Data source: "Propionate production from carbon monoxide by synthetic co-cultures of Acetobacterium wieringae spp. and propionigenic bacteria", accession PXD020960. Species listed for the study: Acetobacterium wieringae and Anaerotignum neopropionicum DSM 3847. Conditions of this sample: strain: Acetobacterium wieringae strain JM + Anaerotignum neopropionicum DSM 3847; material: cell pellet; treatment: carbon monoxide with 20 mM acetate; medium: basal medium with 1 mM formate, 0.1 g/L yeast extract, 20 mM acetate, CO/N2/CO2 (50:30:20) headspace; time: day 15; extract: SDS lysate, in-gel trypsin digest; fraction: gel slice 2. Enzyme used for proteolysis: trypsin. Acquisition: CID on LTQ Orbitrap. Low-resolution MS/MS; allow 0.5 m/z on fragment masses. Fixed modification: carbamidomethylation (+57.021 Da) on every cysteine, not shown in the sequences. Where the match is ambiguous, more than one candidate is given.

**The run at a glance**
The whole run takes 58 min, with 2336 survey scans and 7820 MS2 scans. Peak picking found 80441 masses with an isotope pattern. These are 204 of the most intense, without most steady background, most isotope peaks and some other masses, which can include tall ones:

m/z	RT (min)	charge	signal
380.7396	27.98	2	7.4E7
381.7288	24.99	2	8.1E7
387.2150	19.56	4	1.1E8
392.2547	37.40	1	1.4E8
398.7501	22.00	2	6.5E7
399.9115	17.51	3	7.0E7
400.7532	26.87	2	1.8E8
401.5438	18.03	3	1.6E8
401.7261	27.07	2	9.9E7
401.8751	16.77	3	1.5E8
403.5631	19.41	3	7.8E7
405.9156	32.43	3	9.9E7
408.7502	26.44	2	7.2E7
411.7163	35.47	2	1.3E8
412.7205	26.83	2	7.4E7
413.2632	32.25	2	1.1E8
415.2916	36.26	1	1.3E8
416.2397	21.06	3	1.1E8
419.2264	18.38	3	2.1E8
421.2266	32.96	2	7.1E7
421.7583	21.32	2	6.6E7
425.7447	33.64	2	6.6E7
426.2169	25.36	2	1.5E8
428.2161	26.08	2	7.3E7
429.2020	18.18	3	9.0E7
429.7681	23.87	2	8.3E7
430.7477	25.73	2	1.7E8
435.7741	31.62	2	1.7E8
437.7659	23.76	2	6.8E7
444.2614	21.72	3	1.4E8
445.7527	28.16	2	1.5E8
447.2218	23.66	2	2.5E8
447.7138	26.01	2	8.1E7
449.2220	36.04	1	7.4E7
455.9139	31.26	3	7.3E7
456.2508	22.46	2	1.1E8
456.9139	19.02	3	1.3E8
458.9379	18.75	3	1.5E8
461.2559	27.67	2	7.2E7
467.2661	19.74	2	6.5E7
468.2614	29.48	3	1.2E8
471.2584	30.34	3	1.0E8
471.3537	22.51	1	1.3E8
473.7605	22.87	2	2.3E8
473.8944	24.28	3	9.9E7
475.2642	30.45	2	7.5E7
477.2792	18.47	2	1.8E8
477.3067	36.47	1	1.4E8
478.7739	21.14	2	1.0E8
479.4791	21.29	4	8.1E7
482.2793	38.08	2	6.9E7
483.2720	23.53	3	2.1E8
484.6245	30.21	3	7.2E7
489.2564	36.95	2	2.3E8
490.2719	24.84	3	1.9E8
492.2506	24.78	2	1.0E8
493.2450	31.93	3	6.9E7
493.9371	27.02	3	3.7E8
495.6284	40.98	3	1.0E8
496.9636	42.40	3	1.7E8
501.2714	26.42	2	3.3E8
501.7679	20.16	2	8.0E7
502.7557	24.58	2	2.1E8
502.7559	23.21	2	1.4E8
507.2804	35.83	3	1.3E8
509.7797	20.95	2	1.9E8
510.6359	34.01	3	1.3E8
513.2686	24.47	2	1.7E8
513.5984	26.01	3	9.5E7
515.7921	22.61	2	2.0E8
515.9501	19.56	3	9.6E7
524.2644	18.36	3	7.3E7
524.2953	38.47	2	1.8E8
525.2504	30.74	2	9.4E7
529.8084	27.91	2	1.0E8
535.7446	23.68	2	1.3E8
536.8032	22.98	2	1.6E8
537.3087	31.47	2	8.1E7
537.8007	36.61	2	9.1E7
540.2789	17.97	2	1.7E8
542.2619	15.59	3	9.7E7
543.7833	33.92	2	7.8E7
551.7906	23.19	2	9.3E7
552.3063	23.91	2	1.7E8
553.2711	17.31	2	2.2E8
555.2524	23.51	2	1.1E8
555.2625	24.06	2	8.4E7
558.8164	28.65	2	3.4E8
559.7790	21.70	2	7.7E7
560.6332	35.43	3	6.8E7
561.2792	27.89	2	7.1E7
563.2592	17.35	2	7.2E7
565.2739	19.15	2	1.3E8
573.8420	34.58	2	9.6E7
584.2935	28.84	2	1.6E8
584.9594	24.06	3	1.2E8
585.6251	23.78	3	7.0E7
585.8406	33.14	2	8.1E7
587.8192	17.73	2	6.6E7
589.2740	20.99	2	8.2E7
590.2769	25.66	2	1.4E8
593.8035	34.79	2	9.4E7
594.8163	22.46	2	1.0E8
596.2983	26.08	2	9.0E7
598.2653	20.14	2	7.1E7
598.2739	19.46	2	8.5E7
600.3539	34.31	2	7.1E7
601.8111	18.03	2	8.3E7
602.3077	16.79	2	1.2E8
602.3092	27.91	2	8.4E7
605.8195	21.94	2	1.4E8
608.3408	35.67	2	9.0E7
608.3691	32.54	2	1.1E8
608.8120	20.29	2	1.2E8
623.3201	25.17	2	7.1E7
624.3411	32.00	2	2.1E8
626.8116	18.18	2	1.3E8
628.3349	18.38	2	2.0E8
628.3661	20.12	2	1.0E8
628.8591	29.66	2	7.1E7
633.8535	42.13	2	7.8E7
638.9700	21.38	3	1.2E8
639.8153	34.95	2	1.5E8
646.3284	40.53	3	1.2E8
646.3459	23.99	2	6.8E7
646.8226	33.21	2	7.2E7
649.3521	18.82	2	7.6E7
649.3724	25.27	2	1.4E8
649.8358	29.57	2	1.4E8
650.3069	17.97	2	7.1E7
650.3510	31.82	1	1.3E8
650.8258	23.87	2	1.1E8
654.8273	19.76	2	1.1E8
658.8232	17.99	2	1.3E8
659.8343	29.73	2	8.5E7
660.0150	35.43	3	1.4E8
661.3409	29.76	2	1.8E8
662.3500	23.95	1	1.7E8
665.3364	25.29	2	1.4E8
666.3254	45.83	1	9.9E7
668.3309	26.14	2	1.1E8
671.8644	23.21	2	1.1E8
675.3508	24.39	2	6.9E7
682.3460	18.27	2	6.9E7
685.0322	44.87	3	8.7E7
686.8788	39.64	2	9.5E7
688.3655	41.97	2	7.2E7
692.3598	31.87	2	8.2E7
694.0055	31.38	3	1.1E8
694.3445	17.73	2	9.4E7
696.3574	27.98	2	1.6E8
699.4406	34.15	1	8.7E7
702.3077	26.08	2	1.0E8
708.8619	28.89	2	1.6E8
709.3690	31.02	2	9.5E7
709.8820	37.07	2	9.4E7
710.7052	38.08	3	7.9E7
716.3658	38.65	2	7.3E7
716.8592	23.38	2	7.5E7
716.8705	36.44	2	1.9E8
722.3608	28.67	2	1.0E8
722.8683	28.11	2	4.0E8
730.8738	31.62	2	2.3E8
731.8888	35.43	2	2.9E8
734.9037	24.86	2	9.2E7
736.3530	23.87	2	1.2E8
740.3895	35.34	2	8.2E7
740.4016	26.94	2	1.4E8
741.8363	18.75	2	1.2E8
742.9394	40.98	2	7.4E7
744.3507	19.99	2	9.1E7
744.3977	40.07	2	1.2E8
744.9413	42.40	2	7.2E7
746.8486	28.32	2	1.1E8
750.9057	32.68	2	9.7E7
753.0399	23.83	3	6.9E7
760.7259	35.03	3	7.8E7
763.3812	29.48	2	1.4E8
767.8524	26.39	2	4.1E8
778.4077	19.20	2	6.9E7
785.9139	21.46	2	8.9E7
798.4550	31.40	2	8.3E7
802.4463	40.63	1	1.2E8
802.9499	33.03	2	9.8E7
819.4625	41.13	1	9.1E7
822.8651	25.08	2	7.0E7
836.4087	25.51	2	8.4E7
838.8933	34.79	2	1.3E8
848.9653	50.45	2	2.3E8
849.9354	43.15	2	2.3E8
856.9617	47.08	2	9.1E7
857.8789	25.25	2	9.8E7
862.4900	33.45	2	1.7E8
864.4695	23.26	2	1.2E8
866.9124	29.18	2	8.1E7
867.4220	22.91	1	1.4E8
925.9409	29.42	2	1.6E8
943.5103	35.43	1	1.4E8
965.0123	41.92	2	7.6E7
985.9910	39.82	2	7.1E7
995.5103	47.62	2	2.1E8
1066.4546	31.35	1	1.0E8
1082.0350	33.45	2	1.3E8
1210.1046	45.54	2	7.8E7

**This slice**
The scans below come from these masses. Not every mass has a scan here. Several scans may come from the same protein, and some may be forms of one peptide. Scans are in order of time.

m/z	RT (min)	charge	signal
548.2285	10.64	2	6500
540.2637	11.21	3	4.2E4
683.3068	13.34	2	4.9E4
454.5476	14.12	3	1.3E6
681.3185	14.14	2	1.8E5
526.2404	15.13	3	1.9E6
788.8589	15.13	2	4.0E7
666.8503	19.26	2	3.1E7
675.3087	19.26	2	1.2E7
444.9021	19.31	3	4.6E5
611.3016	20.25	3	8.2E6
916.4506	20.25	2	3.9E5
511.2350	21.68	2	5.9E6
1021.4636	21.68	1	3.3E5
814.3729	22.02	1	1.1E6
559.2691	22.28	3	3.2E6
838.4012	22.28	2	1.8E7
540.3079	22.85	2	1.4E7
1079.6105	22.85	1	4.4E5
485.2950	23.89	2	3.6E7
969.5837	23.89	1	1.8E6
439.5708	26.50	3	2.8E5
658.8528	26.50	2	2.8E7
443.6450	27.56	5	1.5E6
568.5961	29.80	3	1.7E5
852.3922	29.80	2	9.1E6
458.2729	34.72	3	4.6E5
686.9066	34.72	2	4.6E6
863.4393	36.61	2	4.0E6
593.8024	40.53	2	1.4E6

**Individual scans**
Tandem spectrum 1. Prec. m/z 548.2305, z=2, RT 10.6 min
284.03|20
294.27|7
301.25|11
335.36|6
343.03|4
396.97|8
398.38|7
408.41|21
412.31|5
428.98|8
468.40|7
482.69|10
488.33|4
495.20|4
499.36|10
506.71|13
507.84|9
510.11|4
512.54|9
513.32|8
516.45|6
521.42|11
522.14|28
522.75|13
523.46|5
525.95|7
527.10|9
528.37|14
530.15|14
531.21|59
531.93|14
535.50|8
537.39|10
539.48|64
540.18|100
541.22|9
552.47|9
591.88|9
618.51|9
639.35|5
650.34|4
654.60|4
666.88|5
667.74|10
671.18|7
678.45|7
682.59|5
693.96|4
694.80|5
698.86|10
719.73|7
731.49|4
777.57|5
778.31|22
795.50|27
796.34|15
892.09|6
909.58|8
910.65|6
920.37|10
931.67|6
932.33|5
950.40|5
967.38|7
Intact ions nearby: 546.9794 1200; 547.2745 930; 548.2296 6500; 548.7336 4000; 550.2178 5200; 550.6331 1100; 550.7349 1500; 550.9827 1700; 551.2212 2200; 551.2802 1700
Rank 1: WNQDGSNM(+15.99)K 0.99
Source protein: Multiple sugar-binding periplasmic receptor ChvE (chvE, A0A136WEP9, Anaerotignum neopropionicum)
Fragment annotation: y2+ at 294.27, b2+ at 301.25, y7++ at 398.38, y3+ at 408.41, b3-NH3+ at 412.31, precursor-H2O++ at 539.48, precursor-NH3++ at 540.18, y5+ at 552.47, y6-NH3+ at 650.34, y7-H2O+ at 777.57, y7+ at 795.50, y7+ iso1 at 796.34, y8+ at 909.58, y8+ iso1 at 910.65

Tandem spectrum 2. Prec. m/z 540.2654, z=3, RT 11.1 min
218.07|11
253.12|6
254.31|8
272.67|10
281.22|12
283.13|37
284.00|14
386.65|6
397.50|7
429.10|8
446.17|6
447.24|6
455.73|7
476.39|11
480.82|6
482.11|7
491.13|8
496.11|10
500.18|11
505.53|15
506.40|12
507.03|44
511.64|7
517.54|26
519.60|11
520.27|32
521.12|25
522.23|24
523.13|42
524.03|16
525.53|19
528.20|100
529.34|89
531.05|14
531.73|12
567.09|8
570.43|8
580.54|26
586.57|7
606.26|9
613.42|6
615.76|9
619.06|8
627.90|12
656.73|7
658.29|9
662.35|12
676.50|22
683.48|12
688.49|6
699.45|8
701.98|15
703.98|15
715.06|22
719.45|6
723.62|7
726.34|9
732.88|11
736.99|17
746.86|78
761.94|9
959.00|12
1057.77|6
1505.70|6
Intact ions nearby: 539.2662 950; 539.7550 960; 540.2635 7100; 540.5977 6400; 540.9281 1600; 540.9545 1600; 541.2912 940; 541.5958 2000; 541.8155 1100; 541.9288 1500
Rank 1: none found

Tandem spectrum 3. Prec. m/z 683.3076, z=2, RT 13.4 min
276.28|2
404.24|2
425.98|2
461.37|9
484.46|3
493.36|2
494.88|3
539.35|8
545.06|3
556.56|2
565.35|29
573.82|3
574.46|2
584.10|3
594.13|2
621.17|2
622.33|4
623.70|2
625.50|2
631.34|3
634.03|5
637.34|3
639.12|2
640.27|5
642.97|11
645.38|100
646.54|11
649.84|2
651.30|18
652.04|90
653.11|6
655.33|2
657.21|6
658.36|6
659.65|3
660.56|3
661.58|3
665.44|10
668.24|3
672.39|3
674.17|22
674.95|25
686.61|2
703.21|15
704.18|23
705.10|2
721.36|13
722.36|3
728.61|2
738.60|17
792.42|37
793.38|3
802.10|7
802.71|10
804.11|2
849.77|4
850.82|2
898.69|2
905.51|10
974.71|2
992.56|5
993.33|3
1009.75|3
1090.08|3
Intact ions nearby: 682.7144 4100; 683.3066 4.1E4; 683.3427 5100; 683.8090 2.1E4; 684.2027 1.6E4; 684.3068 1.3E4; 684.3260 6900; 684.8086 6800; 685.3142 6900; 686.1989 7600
Rank 1: GSDNSLM(+15.99)PSGGATR 0.99
Source protein: Endo-1,4-beta-xylanase A (xynA1_1, A0A136WID8, Anaerotignum neopropionicum)
Fragment annotation: y2+ at 276.28, y4+ at 404.24, y5+ or b5+ at 461.37, b6+ at 574.46, y7+ at 645.38, y7+ iso1 at 646.54, precursor-H2O++ at 674.17, b7-H2O+ at 703.21, b7+ at 721.36, b7+ iso1 at 722.36, y8+ at 792.42, y8+ iso1 at 793.38, y9+ at 905.51, y10+ at 992.56

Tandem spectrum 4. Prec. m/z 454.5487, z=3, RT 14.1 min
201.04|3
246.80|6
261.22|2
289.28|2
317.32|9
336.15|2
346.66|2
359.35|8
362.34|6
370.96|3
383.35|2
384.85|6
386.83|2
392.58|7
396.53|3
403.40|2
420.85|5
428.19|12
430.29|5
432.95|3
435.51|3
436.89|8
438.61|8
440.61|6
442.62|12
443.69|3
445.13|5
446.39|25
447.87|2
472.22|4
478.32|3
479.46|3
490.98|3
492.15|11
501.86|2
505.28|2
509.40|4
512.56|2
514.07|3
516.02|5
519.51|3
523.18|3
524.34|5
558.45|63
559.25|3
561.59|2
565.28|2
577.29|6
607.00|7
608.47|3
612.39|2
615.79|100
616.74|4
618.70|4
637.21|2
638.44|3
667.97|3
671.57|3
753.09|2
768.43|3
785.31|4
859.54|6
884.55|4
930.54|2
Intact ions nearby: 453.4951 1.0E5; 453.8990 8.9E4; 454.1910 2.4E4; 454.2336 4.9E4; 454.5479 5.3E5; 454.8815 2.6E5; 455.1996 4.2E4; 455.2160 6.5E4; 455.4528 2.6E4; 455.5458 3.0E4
Rank 1: MDGKAPANMEAAR 0.99
Source protein: Endo-1,4-beta-xylanase A (xynA1_1, A0A136WID8, Anaerotignum neopropionicum)
Fragment annotation: y3+ at 317.32, y4-H2O+ at 428.19, y8++ at 430.29, y4+ at 446.39, y11++ at 558.45, y5+ at 577.29, y12++ at 615.79, b8+ at 785.31, y8+ at 859.54, y9+ at 930.54

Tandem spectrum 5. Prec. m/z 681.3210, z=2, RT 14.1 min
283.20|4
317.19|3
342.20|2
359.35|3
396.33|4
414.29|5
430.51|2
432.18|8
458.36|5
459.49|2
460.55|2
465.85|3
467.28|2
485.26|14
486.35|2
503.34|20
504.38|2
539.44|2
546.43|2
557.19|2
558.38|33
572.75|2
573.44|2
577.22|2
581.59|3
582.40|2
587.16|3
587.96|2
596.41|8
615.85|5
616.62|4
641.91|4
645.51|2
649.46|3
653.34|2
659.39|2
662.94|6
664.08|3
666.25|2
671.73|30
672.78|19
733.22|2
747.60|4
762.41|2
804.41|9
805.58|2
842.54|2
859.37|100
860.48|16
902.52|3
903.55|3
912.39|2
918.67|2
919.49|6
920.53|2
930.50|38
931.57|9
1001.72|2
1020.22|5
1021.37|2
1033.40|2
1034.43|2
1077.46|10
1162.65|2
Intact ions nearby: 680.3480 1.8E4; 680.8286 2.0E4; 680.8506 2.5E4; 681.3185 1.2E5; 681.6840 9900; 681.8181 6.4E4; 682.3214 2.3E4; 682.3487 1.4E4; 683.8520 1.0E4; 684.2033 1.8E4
The same neutral mass as scan 4, at another charge and at about the same time. Shared peaks include scan 4's y3+, y8+, y9+, y11++ and y12++.
Rank 1: MDGKAPANMEAAR 0.99
Source protein: Endo-1,4-beta-xylanase A (xynA1_1, A0A136WID8, Anaerotignum neopropionicum)
Fragment annotation: y3+ at 317.19, b4-H2O+ at 414.29, b4+ at 432.18, y9++ at 465.85, b5-H2O+ at 485.26, b5+ at 503.34, b5+ iso1 at 504.38, y11++ at 558.38, y12++ at 615.85, y7+ at 762.41, y8+ at 859.37, y8+ iso1 at 860.48, y9+ at 930.50, y9+ iso1 at 931.57

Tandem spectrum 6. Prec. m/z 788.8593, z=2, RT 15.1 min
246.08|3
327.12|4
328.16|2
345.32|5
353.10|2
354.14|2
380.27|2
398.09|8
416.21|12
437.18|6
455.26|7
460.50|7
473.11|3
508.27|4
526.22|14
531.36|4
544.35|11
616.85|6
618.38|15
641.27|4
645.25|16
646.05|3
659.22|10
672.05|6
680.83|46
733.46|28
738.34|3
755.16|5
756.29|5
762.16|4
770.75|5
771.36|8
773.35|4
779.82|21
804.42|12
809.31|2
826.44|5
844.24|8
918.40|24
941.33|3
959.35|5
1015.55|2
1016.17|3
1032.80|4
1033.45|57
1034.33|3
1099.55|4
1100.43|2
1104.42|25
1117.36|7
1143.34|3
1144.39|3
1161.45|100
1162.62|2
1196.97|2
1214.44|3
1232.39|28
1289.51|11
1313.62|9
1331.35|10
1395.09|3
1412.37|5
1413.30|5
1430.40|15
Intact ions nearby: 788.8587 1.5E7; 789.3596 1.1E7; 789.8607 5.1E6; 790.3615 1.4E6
Rank 1: TDAGAGADNADSADVVK 0.99
Source protein: Multiple sugar-binding periplasmic receptor ChvE (chvE, A0A136WEP9, Anaerotignum neopropionicum)
Fragment annotation: y2+ at 246.08, b5-H2O+ at 398.09, b5+ at 416.21, b6-H2O+ at 455.26, b6+ at 473.11, b7-H2O+ at 526.22, y5+ at 531.36, b7+ at 544.35, y6+ at 618.38, b8-H2O+ at 641.27, y14++ at 645.25, b8+ at 659.22, y15++ at 680.83, y7+ at 733.46, y16++ at 738.34, b9-H2O+ at 755.16, b9+ at 773.35, precursor-H2O++ at 779.82, y8+ at 804.42, b10-H2O+ at 826.44, b10+ at 844.24, y9+ at 918.40, b11-H2O+ at 941.33, b11+ at 959.35, y10-H2O+ at 1015.55, y10+ at 1033.45, y10+ iso1 at 1034.33, b13-H2O+ at 1099.55, y11+ at 1104.42, b13+ at 1117.36, y12-H2O+ at 1143.34, y12-NH3+ at 1144.39, y12+ at 1161.45, y12+ iso1 at 1162.62, b14+ or y13+ at 1232.39, y14+ at 1289.51, b15-H2O+ at 1313.62, b15+ at 1331.35, b16+ at 1430.40

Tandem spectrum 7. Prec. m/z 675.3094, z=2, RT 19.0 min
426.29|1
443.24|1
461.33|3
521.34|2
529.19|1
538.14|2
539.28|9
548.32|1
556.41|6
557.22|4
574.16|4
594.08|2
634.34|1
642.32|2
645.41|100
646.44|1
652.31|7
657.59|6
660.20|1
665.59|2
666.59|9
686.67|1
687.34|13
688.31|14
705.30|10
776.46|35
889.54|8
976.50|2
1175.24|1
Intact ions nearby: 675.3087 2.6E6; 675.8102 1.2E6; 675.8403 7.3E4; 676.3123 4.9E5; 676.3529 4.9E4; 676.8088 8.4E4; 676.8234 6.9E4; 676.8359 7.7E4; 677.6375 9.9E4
Against scan 3, the neutral mass is about 16.00 Da lighter. Recurring here: scan 3's y7+. Moved by the same mass: scan 3's b7+ to 705.30, y8+ to 776.46, y9+ to 889.54, y10+ to 976.50.
Rank 1: GSDNSLMPSGGATR 0.99
Source protein: Endo-1,4-beta-xylanase A (xynA1_1, A0A136WID8, Anaerotignum neopropionicum)
Fragment annotation: y6+ at 548.32, b6-H2O+ at 556.41, y7+ at 645.41, y7+ iso1 at 646.44, precursor-H2O++ at 666.59, b7-H2O+ at 687.34, b7-NH3+ at 688.31, b7+ at 705.30, y8+ at 776.46, y9+ at 889.54, y10+ at 976.50

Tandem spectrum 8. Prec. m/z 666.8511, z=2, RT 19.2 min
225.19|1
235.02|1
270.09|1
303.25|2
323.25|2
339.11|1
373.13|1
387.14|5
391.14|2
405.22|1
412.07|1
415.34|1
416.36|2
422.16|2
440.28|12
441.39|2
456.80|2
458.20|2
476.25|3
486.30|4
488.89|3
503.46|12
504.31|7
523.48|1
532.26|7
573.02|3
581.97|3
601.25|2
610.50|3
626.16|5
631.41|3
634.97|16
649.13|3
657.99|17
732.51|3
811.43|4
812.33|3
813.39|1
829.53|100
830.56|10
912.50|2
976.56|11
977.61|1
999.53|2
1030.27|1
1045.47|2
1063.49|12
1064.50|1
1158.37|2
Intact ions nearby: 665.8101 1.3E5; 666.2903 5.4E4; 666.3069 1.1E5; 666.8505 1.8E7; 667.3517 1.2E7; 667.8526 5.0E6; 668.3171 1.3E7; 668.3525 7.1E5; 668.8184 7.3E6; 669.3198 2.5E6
Rank 1: IGVSM(+15.99)PTQSLQR 0.99
Source protein: Multiple sugar-binding periplasmic receptor ChvE (chvE, A0A136WEP9, Anaerotignum neopropionicum)
Fragment annotation: y2+ at 303.25, y3+ at 416.36, a5+ at 476.25, y8++ at 488.89, y4+ at 503.46, b5+ at 504.31, y9++ at 532.26, y10-H2O++ at 573.02, y10++ at 581.97, y11++ at 610.50, y5+ at 631.41, precursor-H2O++ at 657.99, y6+ at 732.51, y7-H2O+ at 811.43, y7-H2O+ iso1 at 812.33, y7+ at 829.53, y8+ at 976.56, y8+ iso1 at 977.61, y9+ at 1063.49, y9+ iso1 at 1064.50

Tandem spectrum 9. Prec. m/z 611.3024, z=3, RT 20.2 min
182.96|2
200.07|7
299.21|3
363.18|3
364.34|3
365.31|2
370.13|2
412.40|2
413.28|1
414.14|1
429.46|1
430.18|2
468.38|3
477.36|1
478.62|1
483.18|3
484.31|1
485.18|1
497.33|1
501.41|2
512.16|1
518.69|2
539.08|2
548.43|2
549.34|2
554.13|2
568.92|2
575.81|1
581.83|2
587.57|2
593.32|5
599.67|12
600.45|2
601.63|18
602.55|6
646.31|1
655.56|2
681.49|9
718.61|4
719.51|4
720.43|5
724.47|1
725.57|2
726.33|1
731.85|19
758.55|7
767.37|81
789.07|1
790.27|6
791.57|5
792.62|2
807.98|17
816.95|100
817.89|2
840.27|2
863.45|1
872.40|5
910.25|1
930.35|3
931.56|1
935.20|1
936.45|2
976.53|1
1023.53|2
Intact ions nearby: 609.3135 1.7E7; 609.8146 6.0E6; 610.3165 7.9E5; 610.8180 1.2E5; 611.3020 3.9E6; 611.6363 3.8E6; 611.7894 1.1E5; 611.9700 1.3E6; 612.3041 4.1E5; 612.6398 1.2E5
Rank 1: AQVATPNWSTEESQKR 0.90
Source protein: Multiple sugar-binding periplasmic receptor ChvE (chvE, A0A136WEP9, Anaerotignum neopropionicum)
Fragment annotation: b2+ at 200.07, b3+ at 299.21, b11++ at 593.32, y11++ at 681.49, y12++ at 731.85, y13++ at 767.37, y14-H2O++ at 807.98, y14++ at 816.95

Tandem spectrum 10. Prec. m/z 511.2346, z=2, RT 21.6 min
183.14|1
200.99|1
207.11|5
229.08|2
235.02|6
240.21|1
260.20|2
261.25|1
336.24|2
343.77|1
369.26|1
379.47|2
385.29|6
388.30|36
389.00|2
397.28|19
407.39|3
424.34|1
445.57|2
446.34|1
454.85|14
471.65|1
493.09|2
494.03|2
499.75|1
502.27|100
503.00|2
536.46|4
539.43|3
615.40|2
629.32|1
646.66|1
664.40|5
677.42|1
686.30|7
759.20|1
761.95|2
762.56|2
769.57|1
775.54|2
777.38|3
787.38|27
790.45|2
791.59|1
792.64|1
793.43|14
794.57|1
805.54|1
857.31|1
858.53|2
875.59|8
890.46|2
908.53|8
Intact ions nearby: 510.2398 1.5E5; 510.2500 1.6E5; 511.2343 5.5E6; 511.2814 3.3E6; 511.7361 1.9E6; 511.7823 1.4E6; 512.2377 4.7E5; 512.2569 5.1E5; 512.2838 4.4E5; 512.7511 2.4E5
Rank 1: YATFDNYK 0.99
Source protein: Multiple sugar-binding periplasmic receptor ChvE (chvE, A0A136WEP9, Anaerotignum neopropionicum)
Fragment annotation: a2+ at 207.11, b2+ at 235.02, b3+ at 336.24, precursor-H2O++ at 502.27, y4+ at 539.43, y5+ at 686.30, y6+ at 787.38, b7+ at 875.59

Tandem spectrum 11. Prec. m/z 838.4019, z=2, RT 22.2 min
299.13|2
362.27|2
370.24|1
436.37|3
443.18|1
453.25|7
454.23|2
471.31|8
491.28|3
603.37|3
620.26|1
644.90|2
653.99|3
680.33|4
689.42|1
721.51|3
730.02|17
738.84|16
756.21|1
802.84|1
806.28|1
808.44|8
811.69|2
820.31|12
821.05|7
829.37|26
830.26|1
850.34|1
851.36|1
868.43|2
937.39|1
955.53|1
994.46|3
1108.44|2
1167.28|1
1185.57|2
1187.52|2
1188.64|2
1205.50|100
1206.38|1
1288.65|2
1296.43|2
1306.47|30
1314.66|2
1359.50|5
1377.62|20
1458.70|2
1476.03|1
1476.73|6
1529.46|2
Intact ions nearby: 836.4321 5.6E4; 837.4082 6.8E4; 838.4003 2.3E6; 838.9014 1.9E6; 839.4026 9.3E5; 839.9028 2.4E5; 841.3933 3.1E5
Relative to scan 9, the neutral mass is about 156.10 Da lighter. The peaks in common include scan 9's b3+. Shifted by that mass, divided by the ion's charge: that scan's y12++ to 653.99 (y11++ here), y14++ to 738.84 (y13++ here).
Rank 1: AQVATPNWSTEESQK 0.99
Source protein: Multiple sugar-binding periplasmic receptor ChvE (chvE, A0A136WEP9, Anaerotignum neopropionicum)
Fragment annotation: b3+ at 299.13, y3+ at 362.27, b4+ at 370.24, b5-H2O+ at 453.25, b5+ at 471.31, y4+ at 491.28, y5+ at 620.26, y11++ at 653.99, y12-H2O++ at 680.33, y6+ at 721.51, y13-H2O++ at 730.02, y13++ at 738.84, y7+ at 808.44, precursor-H2O++ at 829.37, b8+ at 868.43, b9+ at 955.53, y8+ at 994.46, b11+ at 1185.57, y10-H2O+ at 1187.52, y10+ at 1205.50, y10+ iso1 at 1206.38, y11-H2O+ at 1288.65, y11+ at 1306.47, b12+ at 1314.66, y12-H2O+ at 1359.50, y12+ at 1377.62, y13-H2O+ at 1458.70, y13+ at 1476.73

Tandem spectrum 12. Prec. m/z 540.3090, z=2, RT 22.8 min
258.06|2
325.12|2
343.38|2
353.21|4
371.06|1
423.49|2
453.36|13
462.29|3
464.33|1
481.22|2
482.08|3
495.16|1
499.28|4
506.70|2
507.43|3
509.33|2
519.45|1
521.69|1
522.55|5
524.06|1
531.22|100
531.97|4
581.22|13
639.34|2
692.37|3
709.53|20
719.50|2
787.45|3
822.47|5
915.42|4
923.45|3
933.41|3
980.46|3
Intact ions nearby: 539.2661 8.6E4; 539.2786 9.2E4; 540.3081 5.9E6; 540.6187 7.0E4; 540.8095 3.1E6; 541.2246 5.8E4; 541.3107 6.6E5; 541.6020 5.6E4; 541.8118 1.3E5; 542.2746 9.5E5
Rank 1: VGTLQGTYIK 0.99
Source protein: Multiple sugar-binding periplasmic receptor ChvE (chvE, A0A136WEP9, Anaerotignum neopropionicum)
Fragment annotation: b4-H2O+ at 353.21, y8-H2O++ at 453.36, y8++ at 462.29, b5-H2O+ at 481.22, b5+ at 499.28, precursor-H2O++ at 531.22, y5+ at 581.22, b7-H2O+ at 639.34, y6-NH3+ at 692.37, y6+ at 709.53, y7+ at 822.47, b9-H2O+ at 915.42, y8+ at 923.45, b9+ at 933.41, y9+ at 980.46

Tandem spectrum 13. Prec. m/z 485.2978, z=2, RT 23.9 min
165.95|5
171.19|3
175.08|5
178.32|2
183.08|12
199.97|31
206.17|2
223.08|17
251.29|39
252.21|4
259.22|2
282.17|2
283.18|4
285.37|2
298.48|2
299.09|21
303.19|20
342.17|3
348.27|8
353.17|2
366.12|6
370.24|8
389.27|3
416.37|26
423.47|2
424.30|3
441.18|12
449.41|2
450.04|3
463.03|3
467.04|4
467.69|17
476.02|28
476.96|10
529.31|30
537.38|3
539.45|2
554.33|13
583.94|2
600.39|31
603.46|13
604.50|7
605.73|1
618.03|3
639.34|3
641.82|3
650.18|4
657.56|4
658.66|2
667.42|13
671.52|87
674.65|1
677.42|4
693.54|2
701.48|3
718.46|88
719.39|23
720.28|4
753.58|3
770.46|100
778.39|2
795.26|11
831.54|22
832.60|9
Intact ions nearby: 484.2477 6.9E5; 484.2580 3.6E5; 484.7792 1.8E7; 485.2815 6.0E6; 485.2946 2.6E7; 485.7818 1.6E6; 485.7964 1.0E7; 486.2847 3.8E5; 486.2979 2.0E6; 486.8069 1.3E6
Rank 1: AQVAAILQR 0.99
Source protein: Endo-1,4-beta-xylanase A (xynA1_1, A0A136WID8, Anaerotignum neopropionicum)
Fragment annotation: y1+ at 175.08, b2-NH3+ at 183.08, b2+ at 199.97, b3-NH3+ at 282.17, b3+ at 299.09, y2+ at 303.19, a4+ at 342.17, b4-NH3+ at 353.17, b4+ at 370.24, y3+ at 416.37, b5-NH3+ at 424.30, b5+ at 441.18, y4+ at 529.31, b6-NH3+ at 537.38, b6+ at 554.33, y5+ at 600.39, b7+ at 667.42, y6+ at 671.52, y7+ at 770.46

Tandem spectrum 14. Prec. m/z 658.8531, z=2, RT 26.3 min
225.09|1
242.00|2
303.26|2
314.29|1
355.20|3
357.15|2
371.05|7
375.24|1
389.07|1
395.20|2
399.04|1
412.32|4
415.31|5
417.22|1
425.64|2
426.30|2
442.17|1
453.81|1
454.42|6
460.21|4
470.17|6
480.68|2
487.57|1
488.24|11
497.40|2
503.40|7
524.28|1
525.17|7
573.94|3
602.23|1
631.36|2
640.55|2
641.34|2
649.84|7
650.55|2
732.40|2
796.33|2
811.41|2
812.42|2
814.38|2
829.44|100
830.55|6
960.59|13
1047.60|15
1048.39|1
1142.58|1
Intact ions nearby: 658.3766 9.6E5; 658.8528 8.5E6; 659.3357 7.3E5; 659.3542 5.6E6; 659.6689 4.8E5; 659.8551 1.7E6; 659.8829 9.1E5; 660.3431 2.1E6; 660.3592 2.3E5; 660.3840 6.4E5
Against scan 8, the neutral mass is about 16.00 Da lighter. Shared peaks include that scan's y4+, y5+, y6+ and y7+. Moved by the same mass, divided by the ion's charge: scan 8's b5+ to 488.24, y8+ to 960.59, y8++ to 480.68, y9+ to 1047.60, y10++ to 573.94.
Rank 1: IGVSMPTQSLQR 0.99
Source protein: Multiple sugar-binding periplasmic receptor ChvE (chvE, A0A136WEP9, Anaerotignum neopropionicum)
Fragment annotation: b4+ at 357.15, y7++ at 415.31, a5+ at 460.21, b5-H2O+ at 470.17, y8++ at 480.68, b5+ at 488.24, y4+ at 503.40, y10++ at 573.94, y5+ at 631.36, precursor-H2O++ at 649.84, y6+ at 732.40, b8+ at 814.38, y7+ at 829.44, y7+ iso1 at 830.55, y8+ at 960.59, y9+ at 1047.60, b11+ at 1142.58

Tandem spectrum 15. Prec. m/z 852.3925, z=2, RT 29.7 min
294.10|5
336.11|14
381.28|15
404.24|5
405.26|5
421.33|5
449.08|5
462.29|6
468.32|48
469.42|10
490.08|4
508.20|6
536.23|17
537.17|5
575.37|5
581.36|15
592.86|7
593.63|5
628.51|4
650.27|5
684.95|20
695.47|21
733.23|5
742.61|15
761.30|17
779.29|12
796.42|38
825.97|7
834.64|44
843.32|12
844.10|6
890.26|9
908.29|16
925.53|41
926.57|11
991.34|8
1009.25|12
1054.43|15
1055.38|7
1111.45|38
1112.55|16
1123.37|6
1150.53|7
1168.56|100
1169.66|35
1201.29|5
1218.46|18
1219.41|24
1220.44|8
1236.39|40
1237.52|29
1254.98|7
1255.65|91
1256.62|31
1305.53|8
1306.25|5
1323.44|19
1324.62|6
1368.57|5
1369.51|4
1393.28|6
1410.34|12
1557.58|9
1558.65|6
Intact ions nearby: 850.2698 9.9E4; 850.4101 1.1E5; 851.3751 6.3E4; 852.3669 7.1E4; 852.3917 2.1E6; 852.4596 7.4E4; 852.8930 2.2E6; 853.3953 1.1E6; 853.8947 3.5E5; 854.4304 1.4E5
Rank 1: GYDLSGGEETNISSFK 0.99
Source protein: Endo-1,4-beta-xylanase A (xynA1_1, A0A136WID8, Anaerotignum neopropionicum)
Fragment annotation: y2+ at 294.10, b3+ at 336.11, y3+ at 381.28, a4+ at 421.33, b4+ at 449.08, y4+ at 468.32, y4+ iso1 at 469.42, a5+ at 508.20, b5+ at 536.23, b5+ iso1 at 537.17, b6-H2O+ at 575.37, y5+ at 581.36, y12++ at 628.51, b7+ at 650.27, y13++ at 684.95, y6+ at 695.47, y14++ at 742.61, b8-H2O+ at 761.30, b8+ at 779.29, y7+ at 796.42, precursor-H2O++ at 843.32, b9-H2O+ at 890.26, b9+ at 908.29, y8+ at 925.53, y8+ iso1 at 926.57, b10-H2O+ at 991.34, b10+ at 1009.25, y9+ at 1054.43, y9+ iso1 at 1055.38, y10+ at 1111.45, y10+ iso1 at 1112.55, b11+ at 1123.37, y11-H2O+ at 1150.53, y11+ at 1168.56, y11+ iso1 at 1169.66, b12-H2O+ at 1218.46, b12-NH3+ at 1219.41, b12-NH3+ iso1 at 1220.44, b12+ at 1236.39, b12+ iso1 at 1237.52, y12+ at 1255.65, y12+ iso1 at 1256.62, b13-H2O+ at 1305.53, b13+ at 1323.44, b13+ iso1 at 1324.62, y13+ at 1368.57, y13+ iso1 at 1369.51, b15+ at 1557.58, b15+ iso1 at 1558.65

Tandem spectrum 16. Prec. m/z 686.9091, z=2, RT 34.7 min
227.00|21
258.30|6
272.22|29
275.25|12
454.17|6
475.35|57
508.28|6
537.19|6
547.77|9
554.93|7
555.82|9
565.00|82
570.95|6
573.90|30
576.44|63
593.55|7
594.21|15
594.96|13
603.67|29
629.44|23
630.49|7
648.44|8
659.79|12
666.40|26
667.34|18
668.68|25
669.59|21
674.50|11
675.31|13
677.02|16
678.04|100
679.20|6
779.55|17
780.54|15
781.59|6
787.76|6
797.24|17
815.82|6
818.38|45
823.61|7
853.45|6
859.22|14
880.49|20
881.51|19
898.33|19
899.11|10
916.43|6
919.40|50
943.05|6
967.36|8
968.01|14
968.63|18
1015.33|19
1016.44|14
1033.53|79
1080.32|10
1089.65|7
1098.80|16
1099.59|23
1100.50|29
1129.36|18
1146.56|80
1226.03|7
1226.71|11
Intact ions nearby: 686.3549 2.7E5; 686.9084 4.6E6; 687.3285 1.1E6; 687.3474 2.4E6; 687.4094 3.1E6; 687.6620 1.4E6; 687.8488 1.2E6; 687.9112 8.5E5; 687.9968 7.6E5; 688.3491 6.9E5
Rank 1: LLLNTEITSIQK 0.99
Source protein: NAD(P)/FAD-dependent oxidoreductase (FXB42_15045, A0A5D0WI70, Acetobacterium wieringae)
Fragment annotation: b2+ at 227.00, y2+ at 275.25, b4+ at 454.17, y4+ at 475.35, y9-H2O++ at 508.28, b5-H2O+ at 537.19, y10-H2O++ at 565.00, y10++ at 573.90, y5+ at 576.44, b6-H2O+ at 666.40, precursor-H2O++ at 678.04, b7+ at 797.24, y7+ at 818.38, b8-H2O+ at 880.49, b8+ at 898.33, y8+ at 919.40, b9-H2O+ at 967.36, y9+ at 1033.53, b10+ at 1098.80, y10+ at 1146.56, b11+ at 1226.71

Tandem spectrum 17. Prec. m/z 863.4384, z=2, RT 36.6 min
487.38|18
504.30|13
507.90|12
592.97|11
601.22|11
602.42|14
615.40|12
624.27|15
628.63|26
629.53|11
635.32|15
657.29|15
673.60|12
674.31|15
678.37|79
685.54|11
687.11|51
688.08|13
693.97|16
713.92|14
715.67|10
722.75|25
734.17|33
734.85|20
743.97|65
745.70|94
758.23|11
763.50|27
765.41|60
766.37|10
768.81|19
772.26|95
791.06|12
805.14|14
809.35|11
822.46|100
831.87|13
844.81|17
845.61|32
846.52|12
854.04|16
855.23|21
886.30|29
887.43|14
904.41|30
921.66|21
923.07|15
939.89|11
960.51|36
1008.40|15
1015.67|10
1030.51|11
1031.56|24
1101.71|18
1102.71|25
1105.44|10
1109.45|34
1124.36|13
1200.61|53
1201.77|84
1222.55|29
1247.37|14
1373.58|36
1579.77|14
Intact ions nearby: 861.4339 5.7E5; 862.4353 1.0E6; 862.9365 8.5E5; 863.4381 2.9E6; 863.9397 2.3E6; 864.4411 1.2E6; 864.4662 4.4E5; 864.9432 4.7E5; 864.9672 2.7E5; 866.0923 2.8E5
Rank 1: FENIITSVGYDPSGVK 0.99
Source protein: Multiple sugar-binding periplasmic receptor ChvE (chvE, A0A136WEP9, Anaerotignum neopropionicum)
Fragment annotation: y5+ at 487.38, b4+ at 504.30, y6+ at 602.42, y7+ at 765.41, y7+ iso1 at 766.37, y8+ at 822.46, b8+ at 904.41, y9+ at 921.66, y10+ at 1008.40, y11+ at 1109.45, b10+ at 1124.36, y12+ or b11-NH3+ at 1222.55, b15+ at 1579.77

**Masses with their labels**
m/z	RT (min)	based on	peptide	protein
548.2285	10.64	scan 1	WNQDGSNM(+15.99)K	chvE
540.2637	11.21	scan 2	unknown	-
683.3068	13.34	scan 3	GSDNSLM(+15.99)PSGGATR	Endo-1,4-beta-xylanase A (A0A136WID8)
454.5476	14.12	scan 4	MDGKAPANMEAAR	Endo-1,4-beta-xylanase A (A0A136WID8)
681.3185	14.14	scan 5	MDGKAPANMEAAR	Endo-1,4-beta-xylanase A (A0A136WID8)
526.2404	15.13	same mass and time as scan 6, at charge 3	TDAGAGADNADSADVVK	chvE
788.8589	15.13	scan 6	TDAGAGADNADSADVVK	chvE
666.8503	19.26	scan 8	IGVSM(+15.99)PTQSLQR	chvE
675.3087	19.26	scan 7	GSDNSLMPSGGATR	Endo-1,4-beta-xylanase A (A0A136WID8)
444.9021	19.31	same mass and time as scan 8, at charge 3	IGVSM(+15.99)PTQSLQR	chvE
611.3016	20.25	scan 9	AQVATPNWSTEESQKR	chvE
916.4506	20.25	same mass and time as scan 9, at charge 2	AQVATPNWSTEESQKR	chvE
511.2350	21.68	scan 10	YATFDNYK	chvE
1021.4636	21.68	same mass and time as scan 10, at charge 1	YATFDNYK	chvE
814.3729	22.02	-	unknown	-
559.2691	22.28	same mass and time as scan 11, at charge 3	AQVATPNWSTEESQK	chvE
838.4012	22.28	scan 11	AQVATPNWSTEESQK	chvE
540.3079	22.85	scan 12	VGTLQGTYIK	chvE
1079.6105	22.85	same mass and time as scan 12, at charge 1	VGTLQGTYIK	chvE
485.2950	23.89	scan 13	AQVAAILQR	Endo-1,4-beta-xylanase A (A0A136WID8)
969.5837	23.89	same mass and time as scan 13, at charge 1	AQVAAILQR	Endo-1,4-beta-xylanase A (A0A136WID8)
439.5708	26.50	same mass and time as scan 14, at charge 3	IGVSMPTQSLQR	chvE
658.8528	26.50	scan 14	IGVSMPTQSLQR	chvE
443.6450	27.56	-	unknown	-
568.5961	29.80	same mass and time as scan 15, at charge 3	GYDLSGGEETNISSFK	Endo-1,4-beta-xylanase A (A0A136WID8)
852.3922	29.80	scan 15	GYDLSGGEETNISSFK	Endo-1,4-beta-xylanase A (A0A136WID8)
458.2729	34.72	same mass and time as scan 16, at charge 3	LLLNTEITSIQK	NAD(P)/FAD-dependent oxidoreductase (A0A5D0WI70)
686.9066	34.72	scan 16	LLLNTEITSIQK	NAD(P)/FAD-dependent oxidoreductase (A0A5D0WI70)
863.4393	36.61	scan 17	FENIITSVGYDPSGVK	chvE
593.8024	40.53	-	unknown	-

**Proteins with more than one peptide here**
- Scans 1, 6, 8, 9, 10, 11, 12, 14 and 17: 8 peptides of Multiple sugar-binding periplasmic receptor ChvE (chvE, A0A136WEP9, Anaerotignum neopropionicum). These scans cover residues 25-62, 140-157 and 213-244 of its 368 residues.
- Scans 3, 4, 5, 7, 13 and 15: 4 peptides of Endo-1,4-beta-xylanase A (xynA1_1, A0A136WID8, Anaerotignum neopropionicum). These scans cover residues 1400-1412, 1447-1462 and 1486-1508 of its 1515 residues.